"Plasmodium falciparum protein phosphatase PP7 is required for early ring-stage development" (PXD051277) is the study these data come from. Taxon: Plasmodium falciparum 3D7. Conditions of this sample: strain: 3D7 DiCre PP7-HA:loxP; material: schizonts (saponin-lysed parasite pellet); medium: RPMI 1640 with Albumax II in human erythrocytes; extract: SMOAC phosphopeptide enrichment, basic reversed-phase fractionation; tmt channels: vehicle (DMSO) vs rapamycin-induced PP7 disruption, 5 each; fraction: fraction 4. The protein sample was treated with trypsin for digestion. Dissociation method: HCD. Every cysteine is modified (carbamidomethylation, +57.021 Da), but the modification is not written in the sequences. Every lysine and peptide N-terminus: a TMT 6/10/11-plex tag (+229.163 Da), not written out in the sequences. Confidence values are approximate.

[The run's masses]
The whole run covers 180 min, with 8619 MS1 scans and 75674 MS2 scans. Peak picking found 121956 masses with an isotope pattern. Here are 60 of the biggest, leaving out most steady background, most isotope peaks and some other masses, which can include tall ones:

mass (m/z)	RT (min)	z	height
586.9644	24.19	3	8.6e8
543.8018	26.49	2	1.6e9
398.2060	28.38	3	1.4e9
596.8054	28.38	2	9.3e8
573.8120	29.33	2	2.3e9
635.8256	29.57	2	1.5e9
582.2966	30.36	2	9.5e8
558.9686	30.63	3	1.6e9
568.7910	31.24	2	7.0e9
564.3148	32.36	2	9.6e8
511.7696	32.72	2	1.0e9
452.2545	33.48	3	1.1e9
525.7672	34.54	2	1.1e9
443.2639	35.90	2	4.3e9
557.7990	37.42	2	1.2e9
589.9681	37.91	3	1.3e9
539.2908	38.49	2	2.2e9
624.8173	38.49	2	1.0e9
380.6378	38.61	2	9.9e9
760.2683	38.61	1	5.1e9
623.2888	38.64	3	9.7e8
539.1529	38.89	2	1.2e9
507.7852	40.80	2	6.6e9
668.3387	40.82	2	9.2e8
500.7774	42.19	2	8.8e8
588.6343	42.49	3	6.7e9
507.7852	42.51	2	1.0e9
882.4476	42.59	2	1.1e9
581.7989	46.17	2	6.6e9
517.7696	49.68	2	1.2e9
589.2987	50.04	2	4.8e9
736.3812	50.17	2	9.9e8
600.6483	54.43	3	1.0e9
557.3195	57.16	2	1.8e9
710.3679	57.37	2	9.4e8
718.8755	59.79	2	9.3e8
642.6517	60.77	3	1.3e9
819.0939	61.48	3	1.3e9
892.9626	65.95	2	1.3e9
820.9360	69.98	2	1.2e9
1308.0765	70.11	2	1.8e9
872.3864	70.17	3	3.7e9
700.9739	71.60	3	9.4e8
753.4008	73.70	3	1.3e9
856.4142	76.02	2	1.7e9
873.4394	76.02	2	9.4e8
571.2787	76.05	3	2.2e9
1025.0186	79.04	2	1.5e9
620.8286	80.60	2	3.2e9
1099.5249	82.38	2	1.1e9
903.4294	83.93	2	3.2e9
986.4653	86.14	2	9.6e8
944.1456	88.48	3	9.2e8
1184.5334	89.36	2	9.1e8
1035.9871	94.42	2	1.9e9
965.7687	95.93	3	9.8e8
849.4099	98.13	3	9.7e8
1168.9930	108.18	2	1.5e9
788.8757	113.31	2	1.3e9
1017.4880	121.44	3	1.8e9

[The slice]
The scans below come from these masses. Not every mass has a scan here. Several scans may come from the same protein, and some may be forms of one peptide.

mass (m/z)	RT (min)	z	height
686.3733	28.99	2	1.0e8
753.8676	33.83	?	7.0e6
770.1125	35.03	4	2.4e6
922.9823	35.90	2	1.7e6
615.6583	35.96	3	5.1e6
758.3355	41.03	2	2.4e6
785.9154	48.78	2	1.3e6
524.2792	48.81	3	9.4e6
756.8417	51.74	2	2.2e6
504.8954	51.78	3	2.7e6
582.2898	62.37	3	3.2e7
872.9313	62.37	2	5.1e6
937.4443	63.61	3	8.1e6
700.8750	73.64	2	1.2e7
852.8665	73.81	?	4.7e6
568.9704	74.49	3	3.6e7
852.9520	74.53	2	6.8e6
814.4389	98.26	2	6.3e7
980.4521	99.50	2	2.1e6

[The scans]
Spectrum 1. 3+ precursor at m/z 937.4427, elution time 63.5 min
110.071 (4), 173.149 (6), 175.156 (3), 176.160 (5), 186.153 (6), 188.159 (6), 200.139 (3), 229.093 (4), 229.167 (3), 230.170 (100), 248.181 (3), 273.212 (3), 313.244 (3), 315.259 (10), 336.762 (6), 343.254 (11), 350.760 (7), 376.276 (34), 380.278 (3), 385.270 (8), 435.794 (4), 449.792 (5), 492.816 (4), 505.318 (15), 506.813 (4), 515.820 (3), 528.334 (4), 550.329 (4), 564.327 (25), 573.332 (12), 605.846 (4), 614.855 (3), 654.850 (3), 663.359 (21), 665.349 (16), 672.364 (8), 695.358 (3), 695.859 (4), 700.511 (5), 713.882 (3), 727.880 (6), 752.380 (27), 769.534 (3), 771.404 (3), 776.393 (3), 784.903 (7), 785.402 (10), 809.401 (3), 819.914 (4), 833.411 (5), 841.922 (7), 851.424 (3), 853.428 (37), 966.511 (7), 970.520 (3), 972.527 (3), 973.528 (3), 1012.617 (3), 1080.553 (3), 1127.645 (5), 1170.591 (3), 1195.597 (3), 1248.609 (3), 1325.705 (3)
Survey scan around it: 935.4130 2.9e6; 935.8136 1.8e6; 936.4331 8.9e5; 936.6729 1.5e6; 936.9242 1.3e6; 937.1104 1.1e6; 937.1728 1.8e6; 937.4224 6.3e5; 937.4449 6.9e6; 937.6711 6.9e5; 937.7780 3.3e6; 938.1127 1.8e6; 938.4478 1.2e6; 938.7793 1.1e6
Call: LKS(ph)ENDM(ox)DENNITSCEK
How sure: 99%
Not ruled out: none in contention
From: PUB domain-containing protein, putative (PF3D7_0931400, C0H579)
Peak identities:
- 376.276: y_1
- 505.318: y_2
- 665.349: y_3
- 752.380: y_4
- 853.428: y_5
- 966.511: y_6
- 1080.553: y_7
- 343.254: b_1
- 700.511: b_2
- 350.760: b_2 2+
- 769.534: b_3-H3PO4
- 385.270: b_3-H3PO4 2+
- 449.792: b_4-H3PO4 2+
- 1012.617: b_5-H3PO4
- 506.813: b_5-H3PO4 2+
- 1127.645: b_6-H3PO4
- 564.327: b_6-H3PO4 2+
- 695.358: b_8-H3PO4 2+
- 315.259: a_1
- 229.093: int(NN)
- 230.170: intact tag
- 695.859: b_8-H3PO4 2+ isotope

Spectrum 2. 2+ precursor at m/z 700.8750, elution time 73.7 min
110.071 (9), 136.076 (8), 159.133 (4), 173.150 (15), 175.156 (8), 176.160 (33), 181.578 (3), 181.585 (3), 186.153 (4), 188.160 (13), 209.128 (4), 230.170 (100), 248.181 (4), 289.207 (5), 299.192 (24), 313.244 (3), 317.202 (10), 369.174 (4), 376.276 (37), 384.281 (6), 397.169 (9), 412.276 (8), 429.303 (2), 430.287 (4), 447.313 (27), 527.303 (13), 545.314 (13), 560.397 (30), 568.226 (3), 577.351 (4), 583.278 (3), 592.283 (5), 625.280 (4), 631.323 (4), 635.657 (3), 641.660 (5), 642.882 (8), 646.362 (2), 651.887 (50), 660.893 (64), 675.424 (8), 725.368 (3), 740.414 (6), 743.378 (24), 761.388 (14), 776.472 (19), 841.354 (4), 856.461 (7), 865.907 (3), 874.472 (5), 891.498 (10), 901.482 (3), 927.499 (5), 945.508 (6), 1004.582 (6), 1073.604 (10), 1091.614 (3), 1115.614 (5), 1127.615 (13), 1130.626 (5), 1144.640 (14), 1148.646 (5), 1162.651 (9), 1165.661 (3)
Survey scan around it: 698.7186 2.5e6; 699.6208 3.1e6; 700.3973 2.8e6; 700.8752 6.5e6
Call: S(ph)IDTDIAK
How sure: 99%
Not ruled out: none in contention
From: Elongation factor 1-beta (PF3D7_0913200, Q8I320)
Peak identities:
- 376.276: y_1
- 447.313: y_2
- 560.397: y_3
- 675.424: y_4
- 776.472: y_5
- 891.498: y_6
- 1004.582: y_7
- 397.169: b_1
- 625.280: b_3
- 841.354: b_5
- 429.303: y_2-H2O
- 430.287: y_2-NH3
- 874.472: y_6-NH3
- 412.276: b_2-H3PO4
- 527.303: b_3-H3PO4
- 743.378: b_5-H3PO4
- 856.461: b_6-H3PO4
- 927.499: b_7-H3PO4
- 369.174: a_1
- 651.887: p-H3PO4 2+
- 230.170: intact tag

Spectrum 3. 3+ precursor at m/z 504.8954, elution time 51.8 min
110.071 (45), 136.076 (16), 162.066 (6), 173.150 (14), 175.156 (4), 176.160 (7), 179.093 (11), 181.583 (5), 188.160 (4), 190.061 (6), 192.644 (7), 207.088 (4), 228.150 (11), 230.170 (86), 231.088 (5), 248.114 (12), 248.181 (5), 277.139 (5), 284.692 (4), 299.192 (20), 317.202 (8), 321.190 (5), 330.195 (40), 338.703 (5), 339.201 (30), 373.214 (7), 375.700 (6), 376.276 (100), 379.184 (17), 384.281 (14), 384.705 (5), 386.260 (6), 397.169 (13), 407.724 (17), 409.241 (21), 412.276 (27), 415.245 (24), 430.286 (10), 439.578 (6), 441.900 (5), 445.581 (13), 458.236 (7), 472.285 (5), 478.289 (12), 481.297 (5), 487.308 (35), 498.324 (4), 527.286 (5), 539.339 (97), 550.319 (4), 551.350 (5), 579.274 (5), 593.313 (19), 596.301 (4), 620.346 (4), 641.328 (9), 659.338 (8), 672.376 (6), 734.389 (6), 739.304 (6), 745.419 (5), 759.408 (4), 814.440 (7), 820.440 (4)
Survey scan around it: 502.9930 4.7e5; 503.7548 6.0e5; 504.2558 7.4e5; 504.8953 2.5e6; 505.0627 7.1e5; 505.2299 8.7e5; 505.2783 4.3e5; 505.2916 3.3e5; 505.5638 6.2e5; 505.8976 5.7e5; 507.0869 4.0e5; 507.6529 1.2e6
Call: S(ph)ICS(ph)HYK
How sure: 98%
Not ruled out: none in contention
From: AP2 domain transcription factor AP2-O2, putative (PF3D7_0516800, Q8I3U0)
Peak identities:
- 376.276: y_1
- 539.339: y_2
- 338.703: y_3 2+
- 397.169: b_1
- 330.195: y_3-NH3 2+
- 745.419: y_4-H3PO4
- 373.214: y_4-H3PO4 2+
- 412.276: b_2-H3PO4
- 739.304: b_4-H3PO4
- 110.071: immonium H
- 136.076: immonium Y
- 230.170: intact tag

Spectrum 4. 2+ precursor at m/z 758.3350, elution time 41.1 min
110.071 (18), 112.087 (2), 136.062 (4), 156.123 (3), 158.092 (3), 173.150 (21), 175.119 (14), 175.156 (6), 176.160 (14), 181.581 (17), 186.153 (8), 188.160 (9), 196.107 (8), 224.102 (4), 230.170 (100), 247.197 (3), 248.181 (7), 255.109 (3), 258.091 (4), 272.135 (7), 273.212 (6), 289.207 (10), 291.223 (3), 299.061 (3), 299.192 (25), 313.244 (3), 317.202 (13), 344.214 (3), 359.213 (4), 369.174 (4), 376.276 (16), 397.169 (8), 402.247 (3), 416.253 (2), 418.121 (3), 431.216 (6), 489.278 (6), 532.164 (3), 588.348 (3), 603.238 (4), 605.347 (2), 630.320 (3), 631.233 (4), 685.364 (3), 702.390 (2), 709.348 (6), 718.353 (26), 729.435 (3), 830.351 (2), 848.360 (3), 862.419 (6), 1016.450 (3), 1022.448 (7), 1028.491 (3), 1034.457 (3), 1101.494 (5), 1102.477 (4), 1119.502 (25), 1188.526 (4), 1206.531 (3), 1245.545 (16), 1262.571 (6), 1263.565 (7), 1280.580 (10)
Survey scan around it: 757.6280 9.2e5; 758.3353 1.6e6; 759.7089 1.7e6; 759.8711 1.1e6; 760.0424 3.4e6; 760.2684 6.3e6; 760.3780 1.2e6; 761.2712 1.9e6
Call: S(ph)PCCNVSINR
How sure: 99%
Not ruled out: none in contention
From: AP2 domain transcription factor AP2-O2, putative (PF3D7_0516800, Q8I3U0)
Peak identities:
- 175.119: y_1
- 402.247: y_3
- 489.278: y_4
- 588.348: y_5
- 702.390: y_6
- 862.419: y_7
- 1022.448: y_8
- 1119.502: y_9
- 397.169: b_1
- 158.092: y_1-NH3
- 272.135: y_2-NH3
- 685.364: y_6-NH3
- 1101.494: y_9-H2O
- 1102.477: y_9-NH3
- 830.351: b_5-H3PO4
- 1016.450: b_7-H3PO4
- 369.174: a_1
- 709.348: p-H3PO4 2+
- 418.121: int(PCC)
- 532.164: int(PCCN)
- 631.233: int(PCCNV)
- 112.087: immonium R-NH3
- 230.170: intact tag

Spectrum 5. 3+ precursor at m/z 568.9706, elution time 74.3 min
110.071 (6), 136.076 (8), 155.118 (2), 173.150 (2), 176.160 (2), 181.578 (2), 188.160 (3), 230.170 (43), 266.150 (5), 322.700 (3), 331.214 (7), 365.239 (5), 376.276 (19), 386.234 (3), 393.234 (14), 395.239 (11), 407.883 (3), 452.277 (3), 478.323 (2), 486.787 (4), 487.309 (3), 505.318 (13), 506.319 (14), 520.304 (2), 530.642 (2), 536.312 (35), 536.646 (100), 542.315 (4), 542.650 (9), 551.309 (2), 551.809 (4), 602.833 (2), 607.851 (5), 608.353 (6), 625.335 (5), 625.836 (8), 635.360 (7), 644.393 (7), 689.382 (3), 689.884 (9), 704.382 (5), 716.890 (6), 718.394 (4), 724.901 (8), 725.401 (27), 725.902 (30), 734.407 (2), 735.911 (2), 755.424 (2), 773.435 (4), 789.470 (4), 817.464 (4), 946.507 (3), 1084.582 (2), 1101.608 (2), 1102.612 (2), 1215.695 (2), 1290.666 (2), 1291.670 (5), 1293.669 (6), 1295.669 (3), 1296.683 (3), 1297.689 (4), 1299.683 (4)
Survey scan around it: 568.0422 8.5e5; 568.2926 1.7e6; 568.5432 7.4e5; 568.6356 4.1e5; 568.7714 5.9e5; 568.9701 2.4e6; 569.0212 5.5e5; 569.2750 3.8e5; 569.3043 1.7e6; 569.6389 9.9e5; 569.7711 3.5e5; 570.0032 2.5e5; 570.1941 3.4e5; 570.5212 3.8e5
Call: YIES(ph)LEREK
How sure: 99%
Not ruled out: none in contention
From: PUB domain-containing protein, putative (PF3D7_0931400, C0H579)
Peak identities:
- 376.276: y_1
- 505.318: y_2
- 331.214: y_3 2+
- 452.277: y_5 2+
- 393.234: b_1
- 506.319: b_2
- 635.360: b_3
- 487.309: y_2-H2O
- 644.393: y_3-NH3
- 322.700: y_3-NH3 2+
- 773.435: y_4-NH3
- 486.787: y_6-H3PO4 2+
- 1101.608: y_7-H3PO4
- 551.309: y_7-H3PO4 2+
- 607.851: y_8-H3PO4 2+
- 704.382: b_4-H3PO4
- 817.464: b_5-H3PO4
- 946.507: b_6-H3PO4
- 1102.612: b_7-H3PO4
- 551.809: b_7-H3PO4 2+
- 365.239: a_1
- 478.323: a_2
- 536.312: p-H3PO4 3+
- 136.076: immonium Y
- 230.170: intact tag
- 608.353: y_8-H3PO4 2+ isotope

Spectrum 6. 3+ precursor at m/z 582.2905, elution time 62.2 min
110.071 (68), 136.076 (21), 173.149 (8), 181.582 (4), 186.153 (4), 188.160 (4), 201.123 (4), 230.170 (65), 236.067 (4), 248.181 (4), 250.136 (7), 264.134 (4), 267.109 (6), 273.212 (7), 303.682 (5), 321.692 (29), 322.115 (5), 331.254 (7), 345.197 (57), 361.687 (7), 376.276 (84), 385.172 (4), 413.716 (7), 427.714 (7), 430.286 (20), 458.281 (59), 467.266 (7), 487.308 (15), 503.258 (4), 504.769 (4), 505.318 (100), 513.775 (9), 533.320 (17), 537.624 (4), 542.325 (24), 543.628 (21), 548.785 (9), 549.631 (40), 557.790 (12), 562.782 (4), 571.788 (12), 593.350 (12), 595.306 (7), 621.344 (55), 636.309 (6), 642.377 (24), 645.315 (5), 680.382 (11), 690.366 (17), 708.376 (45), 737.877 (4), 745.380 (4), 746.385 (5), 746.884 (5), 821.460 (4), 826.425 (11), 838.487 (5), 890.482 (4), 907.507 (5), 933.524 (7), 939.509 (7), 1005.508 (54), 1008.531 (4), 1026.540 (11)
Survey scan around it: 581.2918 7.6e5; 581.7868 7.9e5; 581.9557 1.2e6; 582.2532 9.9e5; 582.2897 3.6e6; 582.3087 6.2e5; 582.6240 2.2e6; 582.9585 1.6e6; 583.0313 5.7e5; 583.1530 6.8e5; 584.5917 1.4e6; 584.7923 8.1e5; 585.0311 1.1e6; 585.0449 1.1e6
Call: DIYSIS(ph)DHEK
How sure: 99%
Not ruled out: none in contention
From: Uncharacterized protein (PF3D7_0307600, O97254)
Peak identities:
- 376.276: y_1
- 505.318: y_2
- 642.377: y_3
- 321.692: y_3 2+
- 345.197: b_1
- 458.281: b_2
- 621.344: b_3
- 708.376: b_4
- 821.460: b_5
- 487.308: y_2-H2O
- 826.425: y_5-H3PO4
- 413.716: y_5-H3PO4 2+
- 939.509: y_6-H3PO4
- 1026.540: y_7-H3PO4
- 513.775: y_7-H3PO4 2+
- 595.306: y_8-H3PO4 2+
- 690.366: b_4-H2O
- 890.482: b_6-H3PO4
- 1005.508: b_7-H3PO4
- 571.788: b_8-H3PO4 2+
- 636.309: b_9-H3PO4 2+
- 430.286: a_2
- 593.350: a_3
- 680.382: a_4
- 549.631: p-H3PO4 3+
- 201.123: int(SI)
- 267.109: int(HE)
- 110.071: immonium H
- 136.076: immonium Y
- 230.170: intact tag

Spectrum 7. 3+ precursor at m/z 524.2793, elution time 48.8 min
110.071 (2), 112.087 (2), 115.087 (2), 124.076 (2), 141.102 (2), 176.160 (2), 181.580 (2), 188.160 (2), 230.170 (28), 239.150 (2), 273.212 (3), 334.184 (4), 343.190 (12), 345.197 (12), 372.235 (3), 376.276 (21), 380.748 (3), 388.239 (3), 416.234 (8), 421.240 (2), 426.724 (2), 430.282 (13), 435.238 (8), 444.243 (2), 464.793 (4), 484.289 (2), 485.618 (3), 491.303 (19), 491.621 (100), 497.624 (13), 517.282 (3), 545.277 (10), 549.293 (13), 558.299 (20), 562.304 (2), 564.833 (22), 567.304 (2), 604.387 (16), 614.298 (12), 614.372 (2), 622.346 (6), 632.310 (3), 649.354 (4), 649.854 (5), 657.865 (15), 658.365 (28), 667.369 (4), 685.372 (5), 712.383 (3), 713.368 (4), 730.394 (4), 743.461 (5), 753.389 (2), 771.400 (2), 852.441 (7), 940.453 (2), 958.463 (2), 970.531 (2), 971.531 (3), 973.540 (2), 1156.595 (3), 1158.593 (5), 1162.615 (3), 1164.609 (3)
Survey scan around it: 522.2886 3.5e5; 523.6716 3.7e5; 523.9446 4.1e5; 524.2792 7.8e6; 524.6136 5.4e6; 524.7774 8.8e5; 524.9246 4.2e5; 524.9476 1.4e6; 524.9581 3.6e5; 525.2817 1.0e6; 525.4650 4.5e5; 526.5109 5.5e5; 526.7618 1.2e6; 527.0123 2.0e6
Call: DAES(ph)VRIDK
How sure: 99%
Not ruled out: none in contention
From: Uncharacterized protein (PF3D7_1418200, Q8ILR4)
Peak identities:
- 376.276: y_1
- 491.303: y_2
- 604.387: y_3
- 380.748: y_4 2+
- 430.282: y_5 2+
- 345.197: b_1
- 416.234: b_2
- 545.277: b_3
- 743.461: y_4-NH3
- 372.235: y_4-NH3 2+
- 464.793: y_6-H3PO4 2+
- 564.833: y_8-H3PO4 2+
- 614.298: b_4-H3PO4
- 713.368: b_5-H3PO4
- 435.238: b_6-H3PO4 2+
- 549.293: b_8-H3PO4 2+
- 388.239: a_2
- 517.282: a_3
- 491.621: p-H3PO4 3+
- 484.289: int(VRID)
- 112.087: immonium R-NH3
- 230.170: intact tag

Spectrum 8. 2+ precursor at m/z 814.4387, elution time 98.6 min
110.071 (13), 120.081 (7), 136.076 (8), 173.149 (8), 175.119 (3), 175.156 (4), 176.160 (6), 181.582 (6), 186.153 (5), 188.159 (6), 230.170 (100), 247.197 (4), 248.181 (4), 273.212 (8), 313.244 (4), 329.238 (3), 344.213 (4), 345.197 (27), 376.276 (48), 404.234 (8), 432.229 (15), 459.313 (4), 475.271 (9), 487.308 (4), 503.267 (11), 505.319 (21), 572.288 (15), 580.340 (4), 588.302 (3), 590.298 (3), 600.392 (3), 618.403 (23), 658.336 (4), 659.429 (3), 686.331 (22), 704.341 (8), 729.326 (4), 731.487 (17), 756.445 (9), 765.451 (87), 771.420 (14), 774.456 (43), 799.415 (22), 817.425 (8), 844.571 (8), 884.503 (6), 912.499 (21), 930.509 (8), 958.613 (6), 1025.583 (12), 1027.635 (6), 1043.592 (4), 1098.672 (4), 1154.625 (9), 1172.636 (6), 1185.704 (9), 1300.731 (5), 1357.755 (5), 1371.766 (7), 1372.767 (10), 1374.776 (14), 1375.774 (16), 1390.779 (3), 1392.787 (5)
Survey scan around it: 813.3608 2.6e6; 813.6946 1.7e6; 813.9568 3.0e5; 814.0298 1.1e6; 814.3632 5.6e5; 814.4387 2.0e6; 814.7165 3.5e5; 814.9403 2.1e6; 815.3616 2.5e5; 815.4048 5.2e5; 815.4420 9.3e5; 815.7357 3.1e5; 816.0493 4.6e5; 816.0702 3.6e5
Call: DSAS(ph)NLLLEK
How sure: 99%
Not ruled out: none in contention
From: Elongation factor 1-beta (PF3D7_0913200, Q8I320)
Peak identities:
- 376.276: y_1
- 505.319: y_2
- 618.403: y_3
- 731.487: y_4
- 844.571: y_5
- 958.613: y_6
- 345.197: b_1
- 432.229: b_2
- 503.267: b_3
- 487.308: y_2-H2O
- 600.392: y_3-H2O
- 1027.635: y_7-H3PO4
- 1098.672: y_8-H3PO4
- 1185.704: y_9-H3PO4
- 572.288: b_4-H3PO4
- 686.331: b_5-H3PO4
- 799.415: b_6-H3PO4
- 912.499: b_7-H3PO4
- 1025.583: b_8-H3PO4
- 1154.625: b_9-H3PO4
- 404.234: a_2
- 475.271: a_3
- 765.451: p-H3PO4 2+
- 230.170: intact tag

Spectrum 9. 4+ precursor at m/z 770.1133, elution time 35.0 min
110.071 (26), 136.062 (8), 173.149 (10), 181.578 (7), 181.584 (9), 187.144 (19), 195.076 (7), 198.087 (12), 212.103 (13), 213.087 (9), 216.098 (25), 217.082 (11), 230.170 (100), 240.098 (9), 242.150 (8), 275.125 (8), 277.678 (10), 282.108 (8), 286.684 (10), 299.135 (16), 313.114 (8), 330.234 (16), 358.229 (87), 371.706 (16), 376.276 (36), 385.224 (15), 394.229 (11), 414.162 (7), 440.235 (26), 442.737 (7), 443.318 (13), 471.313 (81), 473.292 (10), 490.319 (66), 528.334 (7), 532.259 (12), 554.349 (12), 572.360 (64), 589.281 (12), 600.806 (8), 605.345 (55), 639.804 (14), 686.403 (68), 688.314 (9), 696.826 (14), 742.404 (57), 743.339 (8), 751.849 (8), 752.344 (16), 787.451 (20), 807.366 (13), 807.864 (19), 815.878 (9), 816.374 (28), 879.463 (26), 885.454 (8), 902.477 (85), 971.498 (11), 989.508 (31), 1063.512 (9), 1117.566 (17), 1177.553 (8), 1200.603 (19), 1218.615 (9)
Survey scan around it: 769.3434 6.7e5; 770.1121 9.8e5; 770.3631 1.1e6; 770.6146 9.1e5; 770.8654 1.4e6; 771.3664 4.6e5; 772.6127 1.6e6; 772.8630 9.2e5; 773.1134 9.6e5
Call: QITNTDSQTIQQNTNS(ph)DHHDNK
How sure: 99%
Not ruled out: none in contention
From: Origin recognition complex subunit 1 (PF3D7_1334100, A0A5K1K8V1)
Peak identities:
- 376.276: y_1
- 490.319: y_2
- 605.345: y_3
- 742.404: y_4
- 371.706: y_4 2+
- 879.463: y_5
- 440.235: y_5 2+
- 358.229: b_1
- 471.313: b_2
- 572.360: b_3
- 686.403: b_4
- 787.451: b_5
- 902.477: b_6
- 989.508: b_7
- 1117.566: b_8
- 1218.615: b_9
- 473.292: y_2-NH3
- 1063.512: y_7-H3PO4
- 532.259: y_7-H3PO4 2+
- 1177.553: y_8-H3PO4
- 589.281: y_8-H3PO4 2+
- 639.804: y_9-H3PO4 2+
- 696.826: y_10-H3PO4 2+
- 554.349: b_3-H2O
- 885.454: b_6-NH3
- 971.498: b_7-H2O
- 1200.603: b_9-H2O
- 330.234: a_1
- 443.318: a_2
- 198.087: int(TN-H2O)
- 216.098: int(TN)
- 217.082: int(TD)
- 242.150: int(IQ)
- 275.125: int(HH)
- 110.071: immonium H
- 230.170: intact tag

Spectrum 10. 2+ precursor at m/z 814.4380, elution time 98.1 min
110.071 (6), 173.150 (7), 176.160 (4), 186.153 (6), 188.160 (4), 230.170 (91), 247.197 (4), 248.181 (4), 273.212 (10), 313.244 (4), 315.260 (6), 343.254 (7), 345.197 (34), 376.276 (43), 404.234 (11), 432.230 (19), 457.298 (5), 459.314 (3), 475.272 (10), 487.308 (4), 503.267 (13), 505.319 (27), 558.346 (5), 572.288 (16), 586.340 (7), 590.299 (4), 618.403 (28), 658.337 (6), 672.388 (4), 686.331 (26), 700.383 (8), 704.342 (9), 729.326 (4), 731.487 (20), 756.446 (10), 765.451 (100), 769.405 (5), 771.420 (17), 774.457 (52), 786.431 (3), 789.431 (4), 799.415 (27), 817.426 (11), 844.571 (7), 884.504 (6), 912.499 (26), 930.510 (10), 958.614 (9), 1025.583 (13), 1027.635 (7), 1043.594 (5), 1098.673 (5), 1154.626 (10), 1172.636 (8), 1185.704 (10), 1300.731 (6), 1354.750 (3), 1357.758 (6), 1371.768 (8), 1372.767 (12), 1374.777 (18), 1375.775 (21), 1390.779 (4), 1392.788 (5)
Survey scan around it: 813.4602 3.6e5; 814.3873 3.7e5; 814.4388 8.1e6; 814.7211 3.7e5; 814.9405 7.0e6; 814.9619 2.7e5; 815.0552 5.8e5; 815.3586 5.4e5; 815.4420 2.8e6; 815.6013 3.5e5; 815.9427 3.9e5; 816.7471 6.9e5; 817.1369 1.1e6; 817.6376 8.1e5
Same precursor as scan 8. Recurring here: scan 8's b_2, b_3, y_1, y_2, y_3, y_4, y_5 and y_6.
Call: DSAS(ph)NLLLEK
How sure: 99%
Not ruled out: none in contention
From: Elongation factor 1-beta (PF3D7_0913200, Q8I320)
Peak identities:
- 376.276: y_1
- 505.319: y_2
- 618.403: y_3
- 731.487: y_4
- 844.571: y_5
- 958.614: y_6
- 345.197: b_1
- 432.230: b_2
- 503.267: b_3
- 487.308: y_2-H2O
- 1027.635: y_7-H3PO4
- 1098.673: y_8-H3PO4
- 1185.704: y_9-H3PO4
- 572.288: b_4-H3PO4
- 686.331: b_5-H3PO4
- 799.415: b_6-H3PO4
- 912.499: b_7-H3PO4
- 1025.583: b_8-H3PO4
- 1154.626: b_9-H3PO4
- 404.234: a_2
- 475.272: a_3
- 765.451: p-H3PO4 2+
- 230.170: intact tag

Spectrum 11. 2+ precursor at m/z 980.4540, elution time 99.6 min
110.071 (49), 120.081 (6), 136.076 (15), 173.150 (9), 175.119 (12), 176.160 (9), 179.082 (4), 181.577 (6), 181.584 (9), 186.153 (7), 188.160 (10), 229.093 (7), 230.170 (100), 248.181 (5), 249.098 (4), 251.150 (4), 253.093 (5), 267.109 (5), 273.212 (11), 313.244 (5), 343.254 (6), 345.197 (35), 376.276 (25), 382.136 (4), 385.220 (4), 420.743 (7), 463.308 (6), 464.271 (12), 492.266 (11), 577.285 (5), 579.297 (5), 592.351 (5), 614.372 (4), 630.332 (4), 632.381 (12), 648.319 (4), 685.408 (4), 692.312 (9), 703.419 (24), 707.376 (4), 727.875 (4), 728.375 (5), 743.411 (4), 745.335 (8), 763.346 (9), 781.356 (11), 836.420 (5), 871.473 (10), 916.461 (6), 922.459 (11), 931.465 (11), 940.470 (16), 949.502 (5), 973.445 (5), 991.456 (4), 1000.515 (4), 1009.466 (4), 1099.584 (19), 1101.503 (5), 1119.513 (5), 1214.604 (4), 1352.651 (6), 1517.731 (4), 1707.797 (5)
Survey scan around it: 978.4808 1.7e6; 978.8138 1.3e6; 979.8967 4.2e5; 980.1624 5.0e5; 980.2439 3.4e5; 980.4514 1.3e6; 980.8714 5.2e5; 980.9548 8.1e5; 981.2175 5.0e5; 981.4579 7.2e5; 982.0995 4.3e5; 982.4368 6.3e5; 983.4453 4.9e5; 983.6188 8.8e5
Call: DFSS(ph)DVEQINNNIR
How sure: 98%
Not ruled out: none in contention
From: Origin recognition complex subunit 1 (PF3D7_1334100, A0A5K1K8V1)
Peak identities:
- 175.119: y_1
- 630.332: y_5
- 743.411: y_6
- 871.473: y_7
- 1000.515: y_8
- 1099.584: y_9
- 1214.604: y_10
- 345.197: b_1
- 492.266: b_2
- 579.297: b_3
- 385.220: y_3-NH3
- 1517.731: y_13-H3PO4
- 648.319: b_4-H3PO4
- 763.346: b_5-H3PO4
- 991.456: b_7-H3PO4
- 1119.513: b_8-H3PO4
- 464.271: a_2
- 931.465: p-H3PO4 2+
- 120.081: immonium F
- 230.170: intact tag

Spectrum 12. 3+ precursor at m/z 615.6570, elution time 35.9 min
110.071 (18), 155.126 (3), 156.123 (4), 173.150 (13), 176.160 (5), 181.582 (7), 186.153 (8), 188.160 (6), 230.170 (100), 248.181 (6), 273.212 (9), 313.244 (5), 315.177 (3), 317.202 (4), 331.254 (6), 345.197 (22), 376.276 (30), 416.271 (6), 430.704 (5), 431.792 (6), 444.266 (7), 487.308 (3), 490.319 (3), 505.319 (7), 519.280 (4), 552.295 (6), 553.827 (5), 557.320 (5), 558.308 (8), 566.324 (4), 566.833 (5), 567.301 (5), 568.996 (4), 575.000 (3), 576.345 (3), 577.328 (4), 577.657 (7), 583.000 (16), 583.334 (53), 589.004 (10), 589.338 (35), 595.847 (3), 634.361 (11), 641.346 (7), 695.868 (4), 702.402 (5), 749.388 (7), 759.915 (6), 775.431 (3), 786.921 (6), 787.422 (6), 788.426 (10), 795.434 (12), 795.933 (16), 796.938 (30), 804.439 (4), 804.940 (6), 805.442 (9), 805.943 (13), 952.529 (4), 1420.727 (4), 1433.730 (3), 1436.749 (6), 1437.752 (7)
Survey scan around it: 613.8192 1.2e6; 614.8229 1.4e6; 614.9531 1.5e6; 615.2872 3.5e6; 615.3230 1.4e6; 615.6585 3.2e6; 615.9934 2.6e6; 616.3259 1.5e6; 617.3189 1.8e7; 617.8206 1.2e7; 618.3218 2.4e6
Call: DVNT(ph)KDEEK
How sure: 99%
Not ruled out: none in contention
From: PUB domain-containing protein, putative (PF3D7_0931400, C0H579)
Peak identities:
- 376.276: y_1
- 505.319: y_2
- 634.361: y_3
- 749.388: y_4
- 553.827: y_5 2+
- 345.197: b_1
- 444.266: b_2
- 558.308: b_3
- 487.308: y_2-H2O
- 641.346: b_4-H3PO4
- 557.320: b_6-H3PO4 2+
- 317.202: a_1
- 416.271: a_2
- 583.000: p-H3PO4 3+
- 230.170: intact tag

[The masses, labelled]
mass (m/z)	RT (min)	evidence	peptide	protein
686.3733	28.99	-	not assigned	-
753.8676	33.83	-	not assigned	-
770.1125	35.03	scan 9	QITNTDSQTIQQNTNS(ph)DHHDNK	Origin recognition complex subunit 1 (A0A5K1K8V1)
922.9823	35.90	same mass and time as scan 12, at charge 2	DVNT(ph)KDEEK	PUB domain-containing protein, putative (C0H579)
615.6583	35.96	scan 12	DVNT(ph)KDEEK	PUB domain-containing protein, putative (C0H579)
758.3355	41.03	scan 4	S(ph)PCCNVSINR	AP2 domain transcription factor AP2-O2, putative (Q8I3U0)
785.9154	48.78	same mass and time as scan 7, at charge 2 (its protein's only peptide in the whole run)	DAES(ph)VRIDK	Uncharacterized protein (Q8ILR4) (rests on one peptide)
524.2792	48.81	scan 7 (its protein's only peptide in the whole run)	DAES(ph)VRIDK	Uncharacterized protein (Q8ILR4) (rests on one peptide)
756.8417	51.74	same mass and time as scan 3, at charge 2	S(ph)ICS(ph)HYK	AP2 domain transcription factor AP2-O2, putative (Q8I3U0)
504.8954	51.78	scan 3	S(ph)ICS(ph)HYK	AP2 domain transcription factor AP2-O2, putative (Q8I3U0)
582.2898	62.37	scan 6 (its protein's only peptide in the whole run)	DIYSIS(ph)DHEK	Uncharacterized protein (O97254) (rests on one peptide)
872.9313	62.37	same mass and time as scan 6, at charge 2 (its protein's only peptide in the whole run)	DIYSIS(ph)DHEK	Uncharacterized protein (O97254) (rests on one peptide)
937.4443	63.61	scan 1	LKS(ph)ENDM(ox)DENNITSCEK	PUB domain-containing protein, putative (C0H579)
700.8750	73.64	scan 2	S(ph)IDTDIAK	Elongation factor 1-beta (Q8I320)
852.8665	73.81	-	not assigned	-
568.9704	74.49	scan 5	YIES(ph)LEREK	PUB domain-containing protein, putative (C0H579)
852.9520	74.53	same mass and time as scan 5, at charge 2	YIES(ph)LEREK	PUB domain-containing protein, putative (C0H579)
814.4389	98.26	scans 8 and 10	DSAS(ph)NLLLEK	Elongation factor 1-beta (Q8I320)
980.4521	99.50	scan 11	DFSS(ph)DVEQINNNIR	Origin recognition complex subunit 1 (A0A5K1K8V1)

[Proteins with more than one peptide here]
- Scans 1, 5 and 12: 3 peptides of PUB domain-containing protein, putative (PF3D7_0931400, C0H579). These scans cover residues 56-64, 74-90 and 151-159 of its 310 residues.
- Scans 2, 8 and 10: 2 peptides of Elongation factor 1-beta (PF3D7_0913200, Q8I320). These scans cover residues 124-133 and 164-171 of its 276 residues.
- Scans 3 and 4: 2 peptides of AP2 domain transcription factor AP2-O2, putative (PF3D7_0516800, Q8I3U0). These scans cover residues 2167-2173 and 2180-2189 of its 2378 residues.
- Scans 9 and 11: 2 peptides of Origin recognition complex subunit 1 (PF3D7_1334100, A0A5K1K8V1). These scans cover residues 361-374 and 692-713 of its 983 residues.